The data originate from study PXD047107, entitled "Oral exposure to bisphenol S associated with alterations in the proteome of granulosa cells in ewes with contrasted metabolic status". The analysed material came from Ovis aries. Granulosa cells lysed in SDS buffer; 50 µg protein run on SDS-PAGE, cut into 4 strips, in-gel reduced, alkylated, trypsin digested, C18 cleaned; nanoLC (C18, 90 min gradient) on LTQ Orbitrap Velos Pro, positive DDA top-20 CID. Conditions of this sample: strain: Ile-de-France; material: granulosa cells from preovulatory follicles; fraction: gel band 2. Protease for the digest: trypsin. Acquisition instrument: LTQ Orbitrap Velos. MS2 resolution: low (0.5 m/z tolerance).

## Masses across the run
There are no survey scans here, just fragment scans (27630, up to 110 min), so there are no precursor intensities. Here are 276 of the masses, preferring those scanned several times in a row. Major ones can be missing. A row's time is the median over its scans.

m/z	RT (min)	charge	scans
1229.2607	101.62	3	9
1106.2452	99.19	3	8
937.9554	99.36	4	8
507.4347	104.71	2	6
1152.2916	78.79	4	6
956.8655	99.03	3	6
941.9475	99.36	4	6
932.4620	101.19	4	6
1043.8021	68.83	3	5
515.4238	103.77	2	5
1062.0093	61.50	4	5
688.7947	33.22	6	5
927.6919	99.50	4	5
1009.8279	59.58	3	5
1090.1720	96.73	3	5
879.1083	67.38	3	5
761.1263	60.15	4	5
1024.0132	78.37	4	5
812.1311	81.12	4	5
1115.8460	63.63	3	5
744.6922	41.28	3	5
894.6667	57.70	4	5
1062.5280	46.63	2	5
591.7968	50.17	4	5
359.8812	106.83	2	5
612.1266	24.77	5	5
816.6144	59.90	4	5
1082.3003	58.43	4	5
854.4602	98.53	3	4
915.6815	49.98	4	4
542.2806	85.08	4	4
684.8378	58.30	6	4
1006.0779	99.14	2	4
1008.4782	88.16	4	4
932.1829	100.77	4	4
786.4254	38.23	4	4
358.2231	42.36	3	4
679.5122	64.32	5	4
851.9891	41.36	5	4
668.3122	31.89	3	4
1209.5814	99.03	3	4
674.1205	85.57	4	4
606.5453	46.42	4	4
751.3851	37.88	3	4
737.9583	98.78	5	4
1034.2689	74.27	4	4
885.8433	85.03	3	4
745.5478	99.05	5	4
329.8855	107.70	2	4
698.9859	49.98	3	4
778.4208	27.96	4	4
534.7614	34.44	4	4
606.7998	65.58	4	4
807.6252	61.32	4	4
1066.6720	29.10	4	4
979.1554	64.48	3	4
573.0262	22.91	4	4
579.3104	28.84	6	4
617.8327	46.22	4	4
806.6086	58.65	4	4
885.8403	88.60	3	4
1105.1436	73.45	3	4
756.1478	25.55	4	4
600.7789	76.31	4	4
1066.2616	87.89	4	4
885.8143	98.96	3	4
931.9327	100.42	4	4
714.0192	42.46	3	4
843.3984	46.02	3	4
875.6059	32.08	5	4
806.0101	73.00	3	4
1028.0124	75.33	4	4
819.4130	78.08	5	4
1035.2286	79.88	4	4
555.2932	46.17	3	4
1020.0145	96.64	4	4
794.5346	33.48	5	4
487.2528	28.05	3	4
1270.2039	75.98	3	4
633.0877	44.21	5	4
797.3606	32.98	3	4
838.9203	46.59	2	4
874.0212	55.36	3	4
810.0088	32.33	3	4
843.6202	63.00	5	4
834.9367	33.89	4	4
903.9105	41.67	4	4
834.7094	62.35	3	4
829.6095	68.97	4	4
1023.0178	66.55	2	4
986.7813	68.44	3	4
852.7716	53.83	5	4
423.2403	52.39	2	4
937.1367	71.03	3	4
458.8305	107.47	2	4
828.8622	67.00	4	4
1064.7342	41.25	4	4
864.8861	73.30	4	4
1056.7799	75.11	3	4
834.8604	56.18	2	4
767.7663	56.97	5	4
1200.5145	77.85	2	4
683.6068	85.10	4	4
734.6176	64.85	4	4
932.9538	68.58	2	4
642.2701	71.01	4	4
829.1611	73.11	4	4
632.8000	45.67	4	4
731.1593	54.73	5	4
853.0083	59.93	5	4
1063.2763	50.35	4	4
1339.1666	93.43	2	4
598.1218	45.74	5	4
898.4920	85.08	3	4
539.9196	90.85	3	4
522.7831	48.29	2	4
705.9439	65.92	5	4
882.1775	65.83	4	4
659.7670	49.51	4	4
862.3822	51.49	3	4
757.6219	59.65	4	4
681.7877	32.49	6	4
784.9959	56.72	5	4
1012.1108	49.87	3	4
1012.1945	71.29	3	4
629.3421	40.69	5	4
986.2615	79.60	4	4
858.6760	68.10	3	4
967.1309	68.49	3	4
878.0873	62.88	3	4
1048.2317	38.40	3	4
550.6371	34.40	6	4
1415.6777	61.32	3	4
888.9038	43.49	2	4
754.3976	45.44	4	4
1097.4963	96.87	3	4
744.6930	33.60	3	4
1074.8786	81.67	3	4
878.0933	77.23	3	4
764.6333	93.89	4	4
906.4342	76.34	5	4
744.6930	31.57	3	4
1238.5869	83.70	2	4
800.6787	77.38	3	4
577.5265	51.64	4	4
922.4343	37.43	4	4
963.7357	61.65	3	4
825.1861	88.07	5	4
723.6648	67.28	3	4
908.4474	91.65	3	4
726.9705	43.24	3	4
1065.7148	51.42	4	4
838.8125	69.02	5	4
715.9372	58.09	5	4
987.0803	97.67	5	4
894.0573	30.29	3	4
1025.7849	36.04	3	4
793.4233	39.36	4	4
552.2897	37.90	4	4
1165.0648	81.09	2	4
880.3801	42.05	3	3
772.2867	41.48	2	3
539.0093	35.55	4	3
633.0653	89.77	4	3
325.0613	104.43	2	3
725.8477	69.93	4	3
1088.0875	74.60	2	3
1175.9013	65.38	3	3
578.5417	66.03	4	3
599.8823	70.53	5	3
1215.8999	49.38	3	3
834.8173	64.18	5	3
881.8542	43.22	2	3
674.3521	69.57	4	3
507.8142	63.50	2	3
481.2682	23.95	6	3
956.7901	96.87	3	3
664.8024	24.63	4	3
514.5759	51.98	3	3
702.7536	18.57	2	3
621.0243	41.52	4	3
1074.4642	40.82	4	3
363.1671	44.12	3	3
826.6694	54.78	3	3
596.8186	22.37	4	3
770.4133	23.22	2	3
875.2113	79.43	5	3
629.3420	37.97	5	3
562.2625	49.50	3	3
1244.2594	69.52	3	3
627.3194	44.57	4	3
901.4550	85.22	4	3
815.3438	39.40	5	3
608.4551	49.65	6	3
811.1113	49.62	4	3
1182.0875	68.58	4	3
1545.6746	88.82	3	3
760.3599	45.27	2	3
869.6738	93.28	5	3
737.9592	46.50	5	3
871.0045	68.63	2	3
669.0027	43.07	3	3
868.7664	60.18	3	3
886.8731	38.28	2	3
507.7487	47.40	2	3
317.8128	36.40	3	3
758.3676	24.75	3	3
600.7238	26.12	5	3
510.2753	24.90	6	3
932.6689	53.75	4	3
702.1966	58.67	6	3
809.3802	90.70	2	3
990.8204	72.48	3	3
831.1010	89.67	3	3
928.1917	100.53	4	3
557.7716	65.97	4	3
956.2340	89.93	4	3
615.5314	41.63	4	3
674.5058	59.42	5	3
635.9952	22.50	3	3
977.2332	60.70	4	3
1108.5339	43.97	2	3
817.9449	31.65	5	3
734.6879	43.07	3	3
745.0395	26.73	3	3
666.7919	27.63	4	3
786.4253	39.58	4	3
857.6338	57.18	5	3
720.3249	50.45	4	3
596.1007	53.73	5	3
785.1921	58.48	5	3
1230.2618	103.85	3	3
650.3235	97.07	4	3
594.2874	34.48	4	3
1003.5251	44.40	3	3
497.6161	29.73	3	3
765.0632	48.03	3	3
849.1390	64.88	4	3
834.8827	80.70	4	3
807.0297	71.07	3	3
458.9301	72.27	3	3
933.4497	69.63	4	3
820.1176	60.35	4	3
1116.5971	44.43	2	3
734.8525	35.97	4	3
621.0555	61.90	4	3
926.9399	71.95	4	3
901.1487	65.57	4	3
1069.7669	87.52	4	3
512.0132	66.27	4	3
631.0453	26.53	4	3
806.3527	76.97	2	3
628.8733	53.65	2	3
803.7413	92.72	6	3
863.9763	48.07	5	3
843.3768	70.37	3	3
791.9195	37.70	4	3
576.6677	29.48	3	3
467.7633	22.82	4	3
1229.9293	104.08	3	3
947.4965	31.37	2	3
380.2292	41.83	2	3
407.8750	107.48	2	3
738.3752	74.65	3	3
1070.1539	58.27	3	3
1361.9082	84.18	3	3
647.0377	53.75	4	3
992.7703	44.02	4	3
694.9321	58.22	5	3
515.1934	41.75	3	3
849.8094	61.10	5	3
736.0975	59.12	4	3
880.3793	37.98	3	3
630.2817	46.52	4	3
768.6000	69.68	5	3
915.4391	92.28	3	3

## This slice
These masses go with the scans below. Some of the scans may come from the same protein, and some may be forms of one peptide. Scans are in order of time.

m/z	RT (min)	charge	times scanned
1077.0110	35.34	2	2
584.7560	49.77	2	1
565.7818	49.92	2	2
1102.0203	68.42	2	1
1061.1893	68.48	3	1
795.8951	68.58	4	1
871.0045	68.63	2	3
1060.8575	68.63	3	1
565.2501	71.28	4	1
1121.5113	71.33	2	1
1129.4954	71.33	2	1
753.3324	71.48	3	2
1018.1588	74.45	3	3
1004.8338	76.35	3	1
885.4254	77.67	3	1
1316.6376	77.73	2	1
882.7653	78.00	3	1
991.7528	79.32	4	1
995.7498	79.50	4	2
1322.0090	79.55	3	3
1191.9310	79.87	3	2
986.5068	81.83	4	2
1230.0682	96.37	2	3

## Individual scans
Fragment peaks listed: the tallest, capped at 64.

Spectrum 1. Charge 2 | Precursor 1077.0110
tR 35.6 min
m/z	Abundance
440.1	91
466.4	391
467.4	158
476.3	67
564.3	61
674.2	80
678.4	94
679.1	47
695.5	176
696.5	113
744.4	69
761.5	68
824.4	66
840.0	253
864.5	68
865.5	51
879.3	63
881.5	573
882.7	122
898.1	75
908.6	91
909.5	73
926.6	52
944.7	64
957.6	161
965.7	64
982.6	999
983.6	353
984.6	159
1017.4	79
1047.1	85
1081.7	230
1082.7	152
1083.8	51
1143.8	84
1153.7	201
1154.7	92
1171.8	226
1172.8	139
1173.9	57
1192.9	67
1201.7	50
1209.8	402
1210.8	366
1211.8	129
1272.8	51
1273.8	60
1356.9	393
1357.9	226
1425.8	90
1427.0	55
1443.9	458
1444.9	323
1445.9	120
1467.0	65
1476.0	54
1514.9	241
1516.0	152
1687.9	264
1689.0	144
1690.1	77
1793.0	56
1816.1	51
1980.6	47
Interpreted peaks:
466.4 y3
695.5 y5
824.4 y6
881.5 y7
982.6 y8
1081.7 y9
1209.8 y10
1356.9 y11
679.1 y11++
1443.9 y12
1514.9 y13
1793.0 y15
476.3 b5
944.7 b9
1171.8 b11
1272.8 b12
1687.9 b16
1816.1 b17
908.6 b17++
678.4 y5-NH3
864.5 y7-NH3
965.7 y8-NH3
1425.8 y12-H2O
926.6 b9-H2O
1153.7 b11-H2O
467.4 y3 isotope
882.7 y7 isotope
983.6 y8 isotope
1082.7 y9 isotope
1172.8 b11 isotope
1210.8 y10 isotope
1357.9 y11 isotope
1427.0 y12-H2O isotope
1444.9 y12 isotope
1516.0 y13 isotope
1689.0 b16 isotope
Best candidate: TSTADYASFKVTGENDKYR (confidence 0.99)
Source protein: Fibrinogen gamma chain (FGG, A0AC11BYL8)

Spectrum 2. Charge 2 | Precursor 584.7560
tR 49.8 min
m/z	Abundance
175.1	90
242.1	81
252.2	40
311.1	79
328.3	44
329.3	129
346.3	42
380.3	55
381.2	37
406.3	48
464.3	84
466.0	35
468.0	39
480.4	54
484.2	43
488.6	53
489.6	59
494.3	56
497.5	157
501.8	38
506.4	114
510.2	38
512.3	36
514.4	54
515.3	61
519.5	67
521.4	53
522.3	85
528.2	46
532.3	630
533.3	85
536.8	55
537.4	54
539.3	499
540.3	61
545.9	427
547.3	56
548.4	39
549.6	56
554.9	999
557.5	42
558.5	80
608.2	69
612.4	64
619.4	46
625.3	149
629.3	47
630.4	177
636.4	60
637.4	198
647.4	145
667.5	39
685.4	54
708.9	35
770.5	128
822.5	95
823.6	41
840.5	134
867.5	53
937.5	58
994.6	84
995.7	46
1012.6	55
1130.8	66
Interpreted peaks:
175.1 y1
346.3 y3
532.3 y4
647.4 y5
464.3 y7++
242.1 b2
522.3 b4
637.4 b5
937.5 b7
994.6 b8
328.3 y3-H2O
329.3 y3-NH3
515.3 y4-NH3
629.3 y5-H2O
630.4 y5-NH3
619.4 b5-H2O
494.3 a4
533.3 y4 isotope
995.7 b8 isotope
Best candidate: IQLEDWNGR and a calcium ion in place of two protons (+37.947 Da), position not fixed by the fragments (confidence 0.90)
Source protein: Fibrinogen gamma chain (FGG, A0AC11BYL8)

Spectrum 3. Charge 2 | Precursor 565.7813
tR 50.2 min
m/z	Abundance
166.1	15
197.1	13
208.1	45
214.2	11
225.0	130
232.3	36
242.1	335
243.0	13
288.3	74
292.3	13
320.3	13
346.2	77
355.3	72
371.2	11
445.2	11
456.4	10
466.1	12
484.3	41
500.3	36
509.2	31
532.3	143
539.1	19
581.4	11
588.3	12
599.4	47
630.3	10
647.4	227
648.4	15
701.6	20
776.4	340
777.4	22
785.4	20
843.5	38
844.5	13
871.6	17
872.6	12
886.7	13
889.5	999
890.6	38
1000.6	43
Relative to scan 2, the neutral mass is about 37.95 Da lighter. Shared peaks include scan 2's b2, y3, y4 and y5. Moved by the same mass: that scan's b4 to 484.3, b5 to 599.4.
Interpreted peaks:
232.3 y2
346.2 y3
532.3 y4
647.4 y5
776.4 y6
889.5 y7
509.2 y8++
242.1 b2
355.3 b3
484.3 b4
599.4 b5
785.4 b6
1000.6 y8-NH3
500.3 y8-H2O++
225.0 b2-NH3
648.4 y5 isotope
777.4 y6 isotope
890.6 y7 isotope
Best candidate: IQLEDWNGR (confidence 0.99)
Source protein: Fibrinogen gamma chain (FGG, A0AC11BYL8)

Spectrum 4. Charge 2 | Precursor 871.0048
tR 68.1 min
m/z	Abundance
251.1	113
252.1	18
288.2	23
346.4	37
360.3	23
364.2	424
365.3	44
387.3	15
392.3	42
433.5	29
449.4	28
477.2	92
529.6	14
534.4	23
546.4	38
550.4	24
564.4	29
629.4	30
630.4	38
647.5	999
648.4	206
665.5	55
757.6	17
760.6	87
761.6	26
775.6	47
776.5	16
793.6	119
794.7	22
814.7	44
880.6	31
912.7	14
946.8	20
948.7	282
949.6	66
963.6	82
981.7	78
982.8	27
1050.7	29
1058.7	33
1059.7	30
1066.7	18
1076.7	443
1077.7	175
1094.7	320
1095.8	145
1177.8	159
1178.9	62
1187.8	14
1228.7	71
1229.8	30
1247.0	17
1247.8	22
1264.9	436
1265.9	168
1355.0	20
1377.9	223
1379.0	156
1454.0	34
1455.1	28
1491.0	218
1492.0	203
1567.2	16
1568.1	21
Interpreted peaks:
288.2 y2
387.3 y3
550.4 y4
647.5 y5
760.6 y6
948.7 y8
1076.7 y9
1177.8 y10
1264.9 y11
1377.9 y12
1491.0 y13
814.7 y14++
251.1 b2
364.2 b3
477.2 b4
564.4 b5
665.5 b6
793.6 b7
880.6 b8
981.7 b9
1094.7 b10
1355.0 b12
1454.0 b13
629.4 y5-H2O
630.4 y5-NH3
1058.7 y9-H2O
1247.8 y11-NH3
346.4 b3-H2O
546.4 b5-H2O
775.6 b7-H2O
963.6 b9-H2O
449.4 a4
365.3 b3 isotope
648.4 y5 isotope
761.6 y6 isotope
794.7 b7 isotope
949.6 y8 isotope
982.8 b9 isotope
1095.8 b10 isotope
1178.9 y10 isotope
1265.9 y11 isotope
1379.0 y12 isotope
1455.1 b13 isotope
1492.0 y13 isotope
Best candidate: IHLISTQSTIPYVLR (confidence 0.99)
Source protein: Fibrinogen gamma chain (FGG, A0AC11BYL8)

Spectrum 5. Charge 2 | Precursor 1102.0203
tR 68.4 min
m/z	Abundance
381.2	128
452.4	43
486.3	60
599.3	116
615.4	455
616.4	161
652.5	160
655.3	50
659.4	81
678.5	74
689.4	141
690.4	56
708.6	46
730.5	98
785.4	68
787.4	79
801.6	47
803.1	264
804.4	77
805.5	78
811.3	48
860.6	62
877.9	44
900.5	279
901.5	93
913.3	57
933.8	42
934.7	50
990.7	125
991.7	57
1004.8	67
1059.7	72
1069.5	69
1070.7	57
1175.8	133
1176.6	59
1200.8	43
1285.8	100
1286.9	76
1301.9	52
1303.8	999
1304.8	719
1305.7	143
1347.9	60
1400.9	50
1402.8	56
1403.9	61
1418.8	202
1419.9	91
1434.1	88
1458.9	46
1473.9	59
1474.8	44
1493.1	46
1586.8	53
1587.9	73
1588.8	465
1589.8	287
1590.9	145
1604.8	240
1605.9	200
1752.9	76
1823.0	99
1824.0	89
Compared with scan 3, this peptide measures about 1072.48 Da heavier. Shared peaks include scan 3's b5 and b6. Moved by the same mass: scan 3's y3 to 1418.8 (y13 here), y4 to 1604.8 (y14 here).
Interpreted peaks:
381.2 y3
452.4 y4
615.4 y5
730.5 y6
801.6 y7
1303.8 y12
652.5 y12++
1418.8 y13
1604.8 y14
803.1 y14++
860.6 y15++
599.3 b5
785.4 b6
900.5 b7
1301.9 b11
1402.8 b12
1473.9 b13
1588.8 b14
1823.0 b16
1285.8 y12-H2O
1400.9 y13-H2O
1586.8 y14-H2O
1587.9 y14-NH3
616.4 y5 isotope
901.5 b7 isotope
1304.8 y12 isotope
1403.9 b12 isotope
1419.9 y13 isotope
1474.8 b13 isotope
1589.8 b14 isotope
1605.9 y14 isotope
1824.0 b16 isotope
Best candidate: IQLEDWN(+0.98)GRTSTADYASFK (confidence 0.99)
Source protein: Fibrinogen gamma chain (FGG, A0AC11BYL8)

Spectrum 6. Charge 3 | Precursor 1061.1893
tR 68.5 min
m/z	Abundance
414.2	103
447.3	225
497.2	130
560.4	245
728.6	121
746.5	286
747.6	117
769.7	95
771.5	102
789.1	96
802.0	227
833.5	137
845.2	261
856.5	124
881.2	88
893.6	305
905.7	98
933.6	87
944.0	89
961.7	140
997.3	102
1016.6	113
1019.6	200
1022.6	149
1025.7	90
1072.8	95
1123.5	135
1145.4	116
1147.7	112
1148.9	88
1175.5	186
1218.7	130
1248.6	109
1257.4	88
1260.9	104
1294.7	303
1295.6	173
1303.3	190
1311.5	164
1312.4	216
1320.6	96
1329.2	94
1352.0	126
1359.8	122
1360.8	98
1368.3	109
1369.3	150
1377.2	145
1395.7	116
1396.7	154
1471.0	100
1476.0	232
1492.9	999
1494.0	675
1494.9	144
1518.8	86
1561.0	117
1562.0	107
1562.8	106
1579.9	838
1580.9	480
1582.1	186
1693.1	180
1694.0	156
Interpreted peaks:
447.3 y4
560.4 y5
746.5 y6
893.6 y7
1022.6 y8
1123.5 y9
1295.6 y11
1396.7 y12
1175.5 y21++
1320.6 y23++
881.2 y23+++
1377.2 y24++
833.5 b6
961.7 b7
1147.7 b9
1294.7 b10
845.2 b14++
944.0 b16++
1145.4 b20++
1218.7 b21++
933.6 a7
1368.3 b23++ or y24-H2O++
1148.9 b9 isotope
Best candidate: KNWIQYKEGFGHLSPTGN(+0.98)TEFWLGNEK (confidence 0.25); KNWIQ(+0.98)YKEGFGHLSPTGNTEFWLGNEK (confidence 0.10)
Same sequence; the site is what is uncertain.
Source protein: Fibrinogen gamma chain (FGG, A0AC11BYL8), if the peptide is right

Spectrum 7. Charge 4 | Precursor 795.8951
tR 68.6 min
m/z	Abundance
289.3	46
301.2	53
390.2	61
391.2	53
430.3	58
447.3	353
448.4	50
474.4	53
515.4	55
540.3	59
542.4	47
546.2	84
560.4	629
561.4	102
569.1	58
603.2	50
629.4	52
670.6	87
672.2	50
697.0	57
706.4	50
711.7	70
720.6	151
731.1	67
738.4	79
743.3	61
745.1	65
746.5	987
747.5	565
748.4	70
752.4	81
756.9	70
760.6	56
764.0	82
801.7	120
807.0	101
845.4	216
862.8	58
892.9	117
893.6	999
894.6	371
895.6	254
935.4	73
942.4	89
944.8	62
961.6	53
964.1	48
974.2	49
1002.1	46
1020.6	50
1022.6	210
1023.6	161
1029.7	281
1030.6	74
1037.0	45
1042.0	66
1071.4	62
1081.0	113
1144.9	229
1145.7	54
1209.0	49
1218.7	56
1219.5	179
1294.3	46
Interpreted peaks:
390.2 y3
447.3 y4
560.4 y5
746.5 y6
893.6 y7
1022.6 y8
670.6 b5
961.6 b7
546.2 b8++
745.1 b12++
801.7 b13++
845.4 b14++
1029.7 b18++
720.6 b19+++
1144.9 b20++
430.3 y4-NH3
448.4 y4 isotope
561.4 y5 isotope
747.5 y6 isotope
894.6 y7 isotope
1023.6 y8 isotope
Best candidate: KNWIQYKEGFGHLSPTGNTEFWLGNEK (confidence 0.99)
Source protein: Fibrinogen gamma chain (FGG, A0AC11BYL8)

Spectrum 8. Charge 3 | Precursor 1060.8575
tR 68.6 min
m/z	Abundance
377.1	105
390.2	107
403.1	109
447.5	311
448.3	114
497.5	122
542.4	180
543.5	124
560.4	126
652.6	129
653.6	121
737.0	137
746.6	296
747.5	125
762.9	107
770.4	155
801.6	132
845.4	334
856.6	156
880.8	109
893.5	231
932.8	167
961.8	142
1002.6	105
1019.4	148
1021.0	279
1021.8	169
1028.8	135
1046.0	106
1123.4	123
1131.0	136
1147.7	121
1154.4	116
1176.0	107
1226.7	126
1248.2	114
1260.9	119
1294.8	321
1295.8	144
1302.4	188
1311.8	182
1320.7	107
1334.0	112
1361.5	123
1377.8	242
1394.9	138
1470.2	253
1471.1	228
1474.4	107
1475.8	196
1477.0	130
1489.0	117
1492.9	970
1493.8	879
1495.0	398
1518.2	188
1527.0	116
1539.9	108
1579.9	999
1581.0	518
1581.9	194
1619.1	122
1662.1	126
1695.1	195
Same neutral mass as scan 7, in a different charge state and at about the same time. Shared peaks include that scan's b7, b13++, b14++, y3, y4, y5, y6 and y7.
Interpreted peaks:
390.2 y3
447.5 y4
560.4 y5
746.6 y6
893.5 y7
1492.9 y13
1579.9 y14
1046.0 y19++
880.8 y23+++
1470.2 y25++
1527.0 y26++
542.4 b4
961.8 b7
1147.7 b9
1489.0 b12
801.6 b13++
845.4 b14++
1377.8 y12-H2O
652.6 b5-H2O
1302.4 b22-H2O++
1294.8 y11 or b10
1518.2 b26++ or y26-H2O++
448.3 y4 isotope
747.5 y6 isotope
1493.8 y13 isotope
1581.0 y14 isotope
Best candidate: KNWIQYKEGFGHLSPTGNTEFWLGNEK (confidence 0.99)
Source protein: Fibrinogen gamma chain (FGG, A0AC11BYL8)

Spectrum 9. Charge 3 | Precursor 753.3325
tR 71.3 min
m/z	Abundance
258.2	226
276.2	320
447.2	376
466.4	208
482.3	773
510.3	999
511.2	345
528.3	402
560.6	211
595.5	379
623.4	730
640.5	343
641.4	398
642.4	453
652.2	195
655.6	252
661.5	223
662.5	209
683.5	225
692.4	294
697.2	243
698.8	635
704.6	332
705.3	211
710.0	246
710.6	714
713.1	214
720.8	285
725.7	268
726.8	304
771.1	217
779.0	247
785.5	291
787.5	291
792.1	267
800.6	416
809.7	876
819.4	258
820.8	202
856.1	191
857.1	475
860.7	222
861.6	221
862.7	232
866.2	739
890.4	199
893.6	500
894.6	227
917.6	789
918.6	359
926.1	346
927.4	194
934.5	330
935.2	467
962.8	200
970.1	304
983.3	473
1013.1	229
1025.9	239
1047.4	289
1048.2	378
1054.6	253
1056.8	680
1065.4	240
Interpreted peaks: -
Best candidate: unidentified

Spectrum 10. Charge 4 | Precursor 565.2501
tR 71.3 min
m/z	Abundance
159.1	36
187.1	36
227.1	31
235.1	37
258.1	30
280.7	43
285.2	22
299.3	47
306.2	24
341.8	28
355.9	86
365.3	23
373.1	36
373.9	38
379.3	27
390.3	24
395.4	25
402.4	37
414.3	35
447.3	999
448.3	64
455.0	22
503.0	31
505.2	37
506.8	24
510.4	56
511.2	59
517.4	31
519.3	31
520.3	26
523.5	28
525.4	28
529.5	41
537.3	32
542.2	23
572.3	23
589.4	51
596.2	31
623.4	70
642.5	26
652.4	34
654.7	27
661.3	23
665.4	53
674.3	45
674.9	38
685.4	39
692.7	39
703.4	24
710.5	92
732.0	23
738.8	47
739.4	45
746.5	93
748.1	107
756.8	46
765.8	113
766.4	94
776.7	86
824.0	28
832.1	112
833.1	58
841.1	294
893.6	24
Interpreted peaks: -
Best candidate: none found

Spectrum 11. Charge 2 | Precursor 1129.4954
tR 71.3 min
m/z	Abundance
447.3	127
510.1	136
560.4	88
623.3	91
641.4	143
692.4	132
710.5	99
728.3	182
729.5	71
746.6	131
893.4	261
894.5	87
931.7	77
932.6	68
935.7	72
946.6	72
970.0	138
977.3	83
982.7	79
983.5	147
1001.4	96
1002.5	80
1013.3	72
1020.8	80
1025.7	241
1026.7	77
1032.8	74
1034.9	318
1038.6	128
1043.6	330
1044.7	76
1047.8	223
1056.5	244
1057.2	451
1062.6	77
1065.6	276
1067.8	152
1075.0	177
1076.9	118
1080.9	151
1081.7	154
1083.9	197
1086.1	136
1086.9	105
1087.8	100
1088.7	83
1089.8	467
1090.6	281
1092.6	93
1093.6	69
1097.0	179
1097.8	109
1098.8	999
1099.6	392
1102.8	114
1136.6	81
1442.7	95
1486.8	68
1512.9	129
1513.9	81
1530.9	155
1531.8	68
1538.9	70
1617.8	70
Interpreted peaks:
447.3 y4
560.4 y5
746.6 y6
893.4 y7
1617.8 y14
641.4 b6
728.3 b7
983.5 b10
623.3 b6-H2O
710.5 b7-H2O
894.5 y7 isotope
Best candidate: EGFGHLSPTGNTEFWLGNEK and a calcium ion in place of two protons (+37.947 Da), position not fixed by the fragments (confidence 0.40)
Source protein: Fibrinogen gamma chain (FGG, A0AC11BYL8), if the peptide is right

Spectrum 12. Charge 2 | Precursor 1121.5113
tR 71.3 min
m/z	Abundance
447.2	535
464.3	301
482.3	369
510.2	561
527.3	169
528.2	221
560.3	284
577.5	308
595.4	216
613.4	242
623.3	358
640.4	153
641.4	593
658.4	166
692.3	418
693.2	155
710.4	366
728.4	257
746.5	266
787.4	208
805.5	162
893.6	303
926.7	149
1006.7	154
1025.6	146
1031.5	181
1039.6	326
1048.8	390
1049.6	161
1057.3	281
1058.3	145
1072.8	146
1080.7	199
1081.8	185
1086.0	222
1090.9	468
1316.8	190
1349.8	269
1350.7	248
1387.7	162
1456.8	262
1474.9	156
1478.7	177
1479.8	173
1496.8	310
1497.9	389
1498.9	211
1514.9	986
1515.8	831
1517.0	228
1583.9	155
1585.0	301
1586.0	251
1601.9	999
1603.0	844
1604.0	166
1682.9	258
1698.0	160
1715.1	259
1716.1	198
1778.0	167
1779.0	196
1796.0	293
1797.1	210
Relative to scan 8, this peptide measures about 938.54 Da lighter. The peaks in common include scan 8's y4, y5, y6 and y7. Moved by the same mass, divided by the ion's charge: scan 8's y26++ to 1057.3 (y19++ here).
Interpreted peaks:
447.2 y4
560.3 y5
746.5 y6
893.6 y7
1316.8 y11
1514.9 y13
1601.9 y14
1715.1 y15
1057.3 y19++
528.2 b5
641.4 b6
728.4 b7
1349.8 b13
1496.8 b14
1682.9 b15
1796.0 b16
1048.8 b19++
1583.9 y14-H2O
623.3 b6-H2O
710.4 b7-H2O
1080.7 b11-NH3
1478.7 b14-H2O
1778.0 b16-H2O
613.4 a6
926.7 b9 or y16++
1350.7 b13 isotope
1479.8 b14-H2O isotope
1515.8 y13 isotope
1603.0 y14 isotope
1716.1 y15 isotope
1779.0 b16-H2O isotope
1797.1 b16 isotope
Best candidate: EGFGHLSPTGNTEFWLGNEK with a sodium ion in place of a proton (+21.982 Da); the site is not settled (confidence 0.90)
Source protein: Fibrinogen gamma chain (FGG, A0AC11BYL8)

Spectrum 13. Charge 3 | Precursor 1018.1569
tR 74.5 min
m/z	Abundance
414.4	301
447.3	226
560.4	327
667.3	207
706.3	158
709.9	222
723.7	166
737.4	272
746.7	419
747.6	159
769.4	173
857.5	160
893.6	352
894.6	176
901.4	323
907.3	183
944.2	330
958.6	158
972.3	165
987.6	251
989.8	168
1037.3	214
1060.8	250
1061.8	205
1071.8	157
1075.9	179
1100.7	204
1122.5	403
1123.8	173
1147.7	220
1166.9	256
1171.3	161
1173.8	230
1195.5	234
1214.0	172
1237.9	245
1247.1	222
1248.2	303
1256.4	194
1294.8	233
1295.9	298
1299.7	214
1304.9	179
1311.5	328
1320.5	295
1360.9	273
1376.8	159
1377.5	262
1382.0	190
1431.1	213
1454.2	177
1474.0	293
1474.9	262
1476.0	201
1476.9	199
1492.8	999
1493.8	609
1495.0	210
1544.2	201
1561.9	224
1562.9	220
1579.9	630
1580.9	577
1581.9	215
Relative to scan 8, the neutral mass is about 128.10 Da lighter. Recurring here: that scan's y5, y6, y7, y13 and y14. Moved by the same mass: scan 8's b4 to 414.4 (b3 here), b12 to 1360.9 (b11 here).
Interpreted peaks:
560.4 y5
746.7 y6
893.6 y7
1123.8 y9
1237.9 y10
1294.8 y11
1492.8 y13
1579.9 y14
944.2 y17++
1256.4 y22++
1320.5 y23++
1376.8 y24++
414.4 b3
1166.9 b9
1360.9 b11
1474.0 b12
1311.5 y23-H2O++
1071.8 b19-H2O++
1247.1 b21++ or y22-H2O++
747.6 y6 isotope
894.6 y7 isotope
1474.9 b12 isotope
1493.8 y13 isotope
1580.9 y14 isotope
Best candidate: NWIQYKEGFGHLSPTGNTEFWLGNEK (confidence 0.99)
Source protein: Fibrinogen gamma chain (FGG, A0AC11BYL8)

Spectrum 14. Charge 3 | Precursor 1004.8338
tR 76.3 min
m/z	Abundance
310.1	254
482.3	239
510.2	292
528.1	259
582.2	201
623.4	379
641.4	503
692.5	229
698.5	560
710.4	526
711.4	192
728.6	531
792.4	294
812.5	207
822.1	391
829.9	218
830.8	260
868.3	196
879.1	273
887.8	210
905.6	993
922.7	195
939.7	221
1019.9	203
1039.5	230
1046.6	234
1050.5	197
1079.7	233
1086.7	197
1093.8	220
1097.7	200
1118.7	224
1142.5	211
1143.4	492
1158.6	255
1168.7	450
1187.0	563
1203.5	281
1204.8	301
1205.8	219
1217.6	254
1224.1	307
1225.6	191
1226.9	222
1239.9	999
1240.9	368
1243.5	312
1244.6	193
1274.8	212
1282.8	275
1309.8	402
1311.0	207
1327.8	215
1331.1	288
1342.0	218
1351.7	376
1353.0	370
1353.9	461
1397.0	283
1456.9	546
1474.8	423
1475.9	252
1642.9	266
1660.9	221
Interpreted peaks:
698.5 y6
939.7 y8
1239.9 y11
1353.0 y12
1143.4 y20++
1187.0 y21++
1243.5 y22++
641.4 b6
728.6 b7
1097.7 b11
1327.8 b13
1474.8 b14
1660.9 b15
830.8 b15++
887.8 b16++
1226.9 b22++
510.2 b5-H2O
623.4 b6-H2O
710.4 b7-H2O
1079.7 b11-H2O
1642.9 b15-H2O
822.1 b15-H2O++
1217.6 b22-H2O++
922.7 y8-NH3 or b25+++
711.4 b7-H2O isotope
1240.9 y11 isotope
1475.9 b14 isotope
Best candidate: EGFGHLSPTGNTEFWLGNEKIHLISTQ (confidence 0.90)
Source protein: Fibrinogen gamma chain (FGG, A0AC11BYL8)

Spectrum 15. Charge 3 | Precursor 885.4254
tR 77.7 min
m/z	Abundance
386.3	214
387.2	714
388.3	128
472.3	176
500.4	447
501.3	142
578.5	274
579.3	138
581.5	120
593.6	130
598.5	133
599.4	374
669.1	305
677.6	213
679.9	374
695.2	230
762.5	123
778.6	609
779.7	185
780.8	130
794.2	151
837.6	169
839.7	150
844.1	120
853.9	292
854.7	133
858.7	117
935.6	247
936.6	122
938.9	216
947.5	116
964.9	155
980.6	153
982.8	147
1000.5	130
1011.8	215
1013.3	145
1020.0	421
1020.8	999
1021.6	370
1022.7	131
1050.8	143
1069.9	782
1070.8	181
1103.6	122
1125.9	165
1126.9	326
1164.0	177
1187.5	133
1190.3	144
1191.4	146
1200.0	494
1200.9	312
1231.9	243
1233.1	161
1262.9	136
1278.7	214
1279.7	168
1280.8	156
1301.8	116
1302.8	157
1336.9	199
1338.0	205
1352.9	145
Interpreted peaks:
578.5 y4
677.6 y5
778.6 y6
1336.9 y12
669.1 y12++
794.2 y14++
858.7 y15++
1020.0 y17++
1069.9 y18++
1200.0 y20++
386.3 b3-H2O
500.4 b4-NH3
598.5 b5-H2O
599.4 b5-NH3
762.5 b6-NH3
980.6 b17-H2O++
1103.6 b19-H2O++
1231.9 b21-H2O++
938.9 b16++ or y16++
501.3 b4-NH3 isotope
579.3 y4 isotope
779.7 y6 isotope
1338.0 y12 isotope
Best candidate: QQFLVYC(+57.02)EIDGSGNGWTVFQKR plus a sodium ion in place of a proton (+21.982 Da), site not determined (confidence 0.90)
Source protein: Fibrinogen gamma chain (FGG, A0AC11BYL8)

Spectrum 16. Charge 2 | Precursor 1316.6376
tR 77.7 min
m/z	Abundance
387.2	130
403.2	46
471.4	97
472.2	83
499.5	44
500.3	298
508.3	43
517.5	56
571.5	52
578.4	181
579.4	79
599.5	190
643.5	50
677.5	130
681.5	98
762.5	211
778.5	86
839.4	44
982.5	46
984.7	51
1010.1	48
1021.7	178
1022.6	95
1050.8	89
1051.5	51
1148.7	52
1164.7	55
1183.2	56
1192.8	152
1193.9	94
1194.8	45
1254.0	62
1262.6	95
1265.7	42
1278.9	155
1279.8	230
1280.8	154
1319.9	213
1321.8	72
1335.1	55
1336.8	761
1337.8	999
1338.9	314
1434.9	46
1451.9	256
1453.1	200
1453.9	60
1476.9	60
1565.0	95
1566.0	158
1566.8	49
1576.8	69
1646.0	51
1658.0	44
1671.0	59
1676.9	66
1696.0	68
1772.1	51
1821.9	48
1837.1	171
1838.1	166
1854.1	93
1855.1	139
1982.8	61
Against scan 15, this peptide measures about 21.99 Da lighter. The peaks in common include that scan's y4, y5, y6 and y12.
Interpreted peaks:
578.4 y4
677.5 y5
778.5 y6
1021.7 y8
1192.8 y10
1279.8 y11
1336.8 y12
1451.9 y13
1565.0 y14
1854.1 y16
517.5 b4
1855.1 b16
1319.9 y12-NH3
1434.9 y13-NH3
1676.9 y15-NH3
387.2 b3-NH3
499.5 b4-H2O
500.3 b4-NH3
599.5 b5-NH3
762.5 b6-NH3
1050.8 b8-H2O
1051.5 b8-NH3
1164.7 b9-NH3
1278.9 b10-H2O
579.4 y4 isotope
1022.6 y8 isotope
1193.9 y10 isotope
1280.8 y11 isotope
Best candidate: QQFLVYC(+57.02)EIDGSGNGWTVFQKR (confidence 0.99)
Source protein: Fibrinogen gamma chain (FGG, A0AC11BYL8)

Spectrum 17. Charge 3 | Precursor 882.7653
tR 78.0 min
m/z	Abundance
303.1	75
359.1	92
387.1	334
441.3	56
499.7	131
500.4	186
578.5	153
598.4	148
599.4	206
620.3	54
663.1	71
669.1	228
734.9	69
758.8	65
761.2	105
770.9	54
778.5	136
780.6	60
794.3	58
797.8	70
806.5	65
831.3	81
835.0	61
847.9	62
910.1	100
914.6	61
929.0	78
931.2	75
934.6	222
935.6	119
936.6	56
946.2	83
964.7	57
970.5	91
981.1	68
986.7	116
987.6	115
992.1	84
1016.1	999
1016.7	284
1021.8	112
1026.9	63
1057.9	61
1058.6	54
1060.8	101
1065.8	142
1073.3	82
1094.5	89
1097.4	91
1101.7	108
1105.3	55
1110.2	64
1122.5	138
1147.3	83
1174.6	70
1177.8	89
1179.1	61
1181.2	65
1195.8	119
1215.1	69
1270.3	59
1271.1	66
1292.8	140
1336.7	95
Relative to scan 16, this peptide measures about 14.01 Da heavier. Recurring here: that scan's y4, y6, y8 and y12.
Interpreted peaks:
303.1 y2
578.5 y4
778.5 y6
964.7 y7
1021.8 y8
1336.7 y12
669.1 y12++
934.6 y16++
1016.1 y17++
1065.8 y18++
1122.5 y19++
387.1 b3-NH3
500.4 b4-NH3
599.4 b5-NH3
1177.8 b9-H2O
1292.8 b10-H2O
598.4 b5-H2O or b9++
1195.8 b9 or y20++
Best candidate: QQFLVYC(+71.04)EIDGSGNGWTVFQKR (confidence 0.70)
Source protein: Fibrinogen gamma chain (FGG, A0AC11BYL8), if the peptide is right

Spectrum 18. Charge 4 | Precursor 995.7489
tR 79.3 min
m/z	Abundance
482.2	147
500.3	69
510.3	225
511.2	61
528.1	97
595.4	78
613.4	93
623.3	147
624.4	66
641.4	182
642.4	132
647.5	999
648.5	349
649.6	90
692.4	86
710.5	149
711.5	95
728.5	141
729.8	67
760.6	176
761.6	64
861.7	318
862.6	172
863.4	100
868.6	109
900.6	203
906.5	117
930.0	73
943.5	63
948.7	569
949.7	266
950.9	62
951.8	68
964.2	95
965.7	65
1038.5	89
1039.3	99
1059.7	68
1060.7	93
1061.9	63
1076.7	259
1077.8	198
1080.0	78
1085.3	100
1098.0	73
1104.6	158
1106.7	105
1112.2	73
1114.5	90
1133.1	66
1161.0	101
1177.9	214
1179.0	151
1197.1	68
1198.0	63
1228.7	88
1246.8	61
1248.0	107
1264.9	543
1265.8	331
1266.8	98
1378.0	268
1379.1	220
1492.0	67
Interpreted peaks:
647.5 y5
760.6 y6
861.7 y7
948.7 y8
1076.7 y9
1177.9 y10
1264.9 y11
1378.0 y12
1104.6 y19++
1161.0 y20++
1085.3 y28+++
641.4 b6
728.5 b7
868.6 b23+++
1059.7 y9-NH3
1246.8 y11-H2O
710.5 b7-H2O
965.7 b10-H2O
964.2 b18-H2O++
500.3 a5
613.4 a6
648.5 y5 isotope
761.6 y6 isotope
862.6 y7 isotope
949.7 y8 isotope
1077.8 y9 isotope
1179.0 y10 isotope
1265.8 y11 isotope
1379.1 y12 isotope
Best candidate: EGFGHLSPTGNTEFWLGNEKIHLISTQSTIPYVLR + a potassium ion in place of a proton (+37.956 Da) (site open) (confidence 0.40)
Source protein: Fibrinogen gamma chain (FGG, A0AC11BYL8), if the peptide is right

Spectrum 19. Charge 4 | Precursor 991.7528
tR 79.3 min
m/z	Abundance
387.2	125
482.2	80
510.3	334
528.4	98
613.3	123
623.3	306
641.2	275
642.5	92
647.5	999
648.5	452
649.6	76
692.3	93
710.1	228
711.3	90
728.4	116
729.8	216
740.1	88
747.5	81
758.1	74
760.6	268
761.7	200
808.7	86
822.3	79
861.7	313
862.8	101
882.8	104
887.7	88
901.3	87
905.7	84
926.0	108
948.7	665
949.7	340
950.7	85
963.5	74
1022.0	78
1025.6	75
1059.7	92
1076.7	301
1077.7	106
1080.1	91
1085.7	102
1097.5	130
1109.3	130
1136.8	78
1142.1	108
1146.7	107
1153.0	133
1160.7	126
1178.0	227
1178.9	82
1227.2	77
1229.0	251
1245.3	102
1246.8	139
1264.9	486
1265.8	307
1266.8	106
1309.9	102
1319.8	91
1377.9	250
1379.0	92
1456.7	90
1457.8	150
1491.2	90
Relative to scan 4, this peptide measures about 2222.99 Da heavier. The peaks in common include that scan's y5, y6, y8, y9, y11 and y12.
Interpreted peaks:
647.5 y5
760.6 y6
861.7 y7
948.7 y8
1076.7 y9
1264.9 y11
1377.9 y12
1142.1 y20++
1146.7 y30+++
528.4 b5
728.4 b7
1097.5 b11
963.5 b26+++
1246.8 y11-H2O
510.3 b5-H2O
623.3 b6-H2O
648.5 y5 isotope
862.8 y7 isotope
949.7 y8 isotope
1077.7 y9 isotope
1265.8 y11 isotope
1379.0 y12 isotope
Best candidate: EGFGHLSPTGNTEFWLGNEKIHLISTQSTIPYVLR with a sodium ion in place of a proton (+21.982 Da) (unlocalised) (confidence 0.90)
Source protein: Fibrinogen gamma chain (FGG, A0AC11BYL8)

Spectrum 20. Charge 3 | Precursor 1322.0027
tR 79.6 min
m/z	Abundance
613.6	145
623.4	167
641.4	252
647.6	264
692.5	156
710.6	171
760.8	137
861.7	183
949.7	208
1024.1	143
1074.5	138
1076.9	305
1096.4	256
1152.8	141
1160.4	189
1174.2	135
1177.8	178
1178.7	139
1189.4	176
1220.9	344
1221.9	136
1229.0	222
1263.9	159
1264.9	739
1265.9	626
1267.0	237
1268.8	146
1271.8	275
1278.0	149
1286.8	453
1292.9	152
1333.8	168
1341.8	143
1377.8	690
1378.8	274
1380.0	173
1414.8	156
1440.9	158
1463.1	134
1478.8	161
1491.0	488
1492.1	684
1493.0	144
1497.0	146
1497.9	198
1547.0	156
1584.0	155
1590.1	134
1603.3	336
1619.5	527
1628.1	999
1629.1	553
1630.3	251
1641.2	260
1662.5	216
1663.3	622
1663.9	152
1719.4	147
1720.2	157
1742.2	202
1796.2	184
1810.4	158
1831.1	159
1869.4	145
Interpreted peaks:
647.6 y5
760.8 y6
861.7 y7
1076.9 y9
1177.8 y10
1264.9 y11
1377.8 y12
1491.0 y13
1628.1 y14
1869.4 y16
1662.5 y29++
641.4 b6
623.4 b6-H2O
710.6 b7-H2O
1478.8 b14-H2O
1160.4 b21-H2O++
1341.8 b24-H2O++
1178.7 y10 isotope
1265.9 y11 isotope
1378.8 y12 isotope
1629.1 y14 isotope
Best candidate: EGFGHLSPTGNTEFWLGNEKIHLISTQSTIPYVLR plus a sodium ion in place of a proton (+21.982 Da), site not determined (confidence 0.40)
Source protein: Fibrinogen gamma chain (FGG, A0AC11BYL8), if the peptide is right

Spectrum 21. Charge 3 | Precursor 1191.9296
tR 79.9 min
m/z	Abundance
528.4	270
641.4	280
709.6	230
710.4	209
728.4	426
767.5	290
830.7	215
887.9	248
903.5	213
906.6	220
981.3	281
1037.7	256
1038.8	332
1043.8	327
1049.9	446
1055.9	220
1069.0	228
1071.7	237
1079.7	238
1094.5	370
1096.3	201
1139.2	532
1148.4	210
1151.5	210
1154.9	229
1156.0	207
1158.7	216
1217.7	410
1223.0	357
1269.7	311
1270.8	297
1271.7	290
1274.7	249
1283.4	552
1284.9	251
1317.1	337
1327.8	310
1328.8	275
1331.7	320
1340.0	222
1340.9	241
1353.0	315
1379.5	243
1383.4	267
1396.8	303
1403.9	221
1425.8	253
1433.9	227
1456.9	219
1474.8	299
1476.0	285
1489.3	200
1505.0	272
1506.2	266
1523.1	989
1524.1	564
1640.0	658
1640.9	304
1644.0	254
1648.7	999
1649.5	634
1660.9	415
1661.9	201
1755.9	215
Against scan 14, the neutral mass is about 561.29 Da heavier. Shared peaks include scan 14's b6, b7, b13, b14 and b15.
Interpreted peaks:
528.4 b5
641.4 b6
728.4 b7
1327.8 b13
1474.8 b14
1660.9 b15
1037.7 b19++
1283.4 b23++
1340.0 b24++
1383.4 b25++
1433.9 b26++
1648.7 b30++
1079.7 b11-H2O
1456.9 b14-H2O
1755.9 b16-H2O
1217.7 b22-H2O++
1328.8 b13 isotope
1476.0 b14 isotope
1661.9 b15 isotope
Best candidate: EGFGHLSPTGNTEFWLGNEKIHLISTQSTIPY (confidence 0.90)
Source protein: Fibrinogen gamma chain (FGG, A0AC11BYL8)

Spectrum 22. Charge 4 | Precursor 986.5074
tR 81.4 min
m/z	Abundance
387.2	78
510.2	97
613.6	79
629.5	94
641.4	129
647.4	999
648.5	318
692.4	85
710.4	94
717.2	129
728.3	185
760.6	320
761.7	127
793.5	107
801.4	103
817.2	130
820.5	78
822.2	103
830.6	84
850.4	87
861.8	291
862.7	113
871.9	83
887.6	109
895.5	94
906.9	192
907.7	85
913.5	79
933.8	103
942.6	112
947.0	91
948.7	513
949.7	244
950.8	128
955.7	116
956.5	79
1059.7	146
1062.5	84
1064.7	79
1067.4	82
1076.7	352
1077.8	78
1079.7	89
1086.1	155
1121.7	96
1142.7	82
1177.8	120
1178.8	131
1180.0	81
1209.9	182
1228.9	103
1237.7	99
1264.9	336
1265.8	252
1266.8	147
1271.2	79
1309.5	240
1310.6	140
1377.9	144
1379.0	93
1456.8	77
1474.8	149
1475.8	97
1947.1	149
Interpreted peaks:
387.2 y3
647.4 y5
760.6 y6
861.8 y7
948.7 y8
1076.7 y9
1177.8 y10
1264.9 y11
1377.9 y12
1086.1 y19++
641.4 b6
728.3 b7
1474.8 b14
887.6 b16++
629.5 y5-H2O
1059.7 y9-NH3
510.2 b5-H2O
710.4 b7-H2O
1456.8 b14-H2O
648.5 y5 isotope
761.7 y6 isotope
862.7 y7 isotope
949.7 y8 isotope
1077.8 y9 isotope
1265.8 y11 isotope
1379.0 y12 isotope
1475.8 b14 isotope
Best candidate: EGFGHLSPTGNTEFWLGN(+0.98)EKIHLISTQSTIPYVLR (confidence 0.40); EGFGHLSPTGNTEFWLGNEKIHLISTQ(+0.98)STIPYVLR (confidence 0.15); EGFGHLSPTGNTEFWLGNEKIHLISTQSTIPYVLR selected as M+1 (confidence 0.15)
Source protein: Fibrinogen gamma chain (FGG, A0AC11BYL8), if the peptide is right

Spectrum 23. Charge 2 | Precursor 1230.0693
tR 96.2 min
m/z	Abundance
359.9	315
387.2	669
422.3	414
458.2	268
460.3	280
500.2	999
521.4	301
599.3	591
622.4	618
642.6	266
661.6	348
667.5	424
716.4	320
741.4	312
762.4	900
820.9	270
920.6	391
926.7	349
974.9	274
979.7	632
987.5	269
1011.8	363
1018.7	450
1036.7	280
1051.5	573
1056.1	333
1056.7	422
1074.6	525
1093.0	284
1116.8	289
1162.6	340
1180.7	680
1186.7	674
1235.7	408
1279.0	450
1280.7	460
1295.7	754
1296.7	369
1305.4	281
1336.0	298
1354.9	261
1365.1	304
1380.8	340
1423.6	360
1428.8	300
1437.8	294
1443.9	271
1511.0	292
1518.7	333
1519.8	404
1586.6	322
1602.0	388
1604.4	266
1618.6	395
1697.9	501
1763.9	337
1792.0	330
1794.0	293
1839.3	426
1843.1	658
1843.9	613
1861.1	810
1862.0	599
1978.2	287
Interpreted peaks:
422.3 y3
521.4 y4
622.4 y5
979.7 y8
1036.7 y9
1180.7 y11
1295.7 y12
1697.9 y15
1861.1 y16
387.2 b3
500.2 b4
599.3 b5
762.4 b6
1051.5 b8
1423.6 b12
1296.7 y12 isotope
1862.0 y16 isotope
Best candidate: (-17.03)-QQFLVYC(+57.02)EIDGSGNGWTVFQK (confidence 0.99)
Source protein: Fibrinogen gamma chain (FGG, A0AC11BYL8)

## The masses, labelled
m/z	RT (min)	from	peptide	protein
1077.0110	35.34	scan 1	TSTADYASFKVTGENDKYR	FGG
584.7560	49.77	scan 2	IQLEDWNGR, carrying a calcium ion in place of two protons (+37.947 Da) at an undetermined site	FGG
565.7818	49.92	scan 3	IQLEDWNGR	FGG
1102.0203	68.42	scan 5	IQLEDWN(+0.98)GRTSTADYASFK	FGG
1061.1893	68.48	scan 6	KNWIQYKEGFGHLSPTGN(+0.98)TEFWLGNEK (only a guess)	FGG, if the peptide is right
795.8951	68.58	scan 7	KNWIQYKEGFGHLSPTGNTEFWLGNEK	FGG
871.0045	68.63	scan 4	IHLISTQSTIPYVLR	FGG
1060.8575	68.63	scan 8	KNWIQYKEGFGHLSPTGNTEFWLGNEK	FGG
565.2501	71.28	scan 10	unknown	-
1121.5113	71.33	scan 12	EGFGHLSPTGNTEFWLGNEK and a sodium ion in place of a proton (+21.982 Da), position not fixed by the fragments	FGG
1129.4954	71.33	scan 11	EGFGHLSPTGNTEFWLGNEK, carrying a calcium ion in place of two protons (+37.947 Da) at an undetermined site (only a guess)	FGG, if the peptide is right
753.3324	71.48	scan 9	unknown	-
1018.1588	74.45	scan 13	NWIQYKEGFGHLSPTGNTEFWLGNEK	FGG
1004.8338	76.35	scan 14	EGFGHLSPTGNTEFWLGNEKIHLISTQ	FGG
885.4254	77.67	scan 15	QQFLVYC(+57.02)EIDGSGNGWTVFQKR, carrying a sodium ion in place of a proton (+21.982 Da) at an undetermined site	FGG
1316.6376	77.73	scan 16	QQFLVYC(+57.02)EIDGSGNGWTVFQKR	FGG
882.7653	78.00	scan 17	QQFLVYC(+71.04)EIDGSGNGWTVFQKR (uncertain)	FGG, if the peptide is right
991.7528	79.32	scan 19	EGFGHLSPTGNTEFWLGNEKIHLISTQSTIPYVLR + a sodium ion in place of a proton (+21.982 Da) (site open)	FGG
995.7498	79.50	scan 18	EGFGHLSPTGNTEFWLGNEKIHLISTQSTIPYVLR with a potassium ion in place of a proton (+37.956 Da) (unlocalised) (only a guess)	FGG, if the peptide is right
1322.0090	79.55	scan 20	EGFGHLSPTGNTEFWLGNEKIHLISTQSTIPYVLR plus a sodium ion in place of a proton (+21.982 Da), site not determined (only a guess)	FGG, if the peptide is right
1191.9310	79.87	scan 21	EGFGHLSPTGNTEFWLGNEKIHLISTQSTIPY	FGG
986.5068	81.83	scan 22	EGFGHLSPTGNTEFWLGN(+0.98)EKIHLISTQSTIPYVLR (only a guess)	FGG, if the peptide is right
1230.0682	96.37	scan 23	(-17.03)-QQFLVYC(+57.02)EIDGSGNGWTVFQK	FGG

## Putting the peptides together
- Scans 1, 2, 3, 4, 5, 7, 8, 12, 13, 14, 15, 16, 19, 21 and 23: 12 peptides of Fibrinogen gamma chain (FGG, A0AC11BYL8). These scans cover residues 200-221 and 230-299 of its 434 residues. Scans 6, 11, 17, 18, 20 and 22 may belong here too.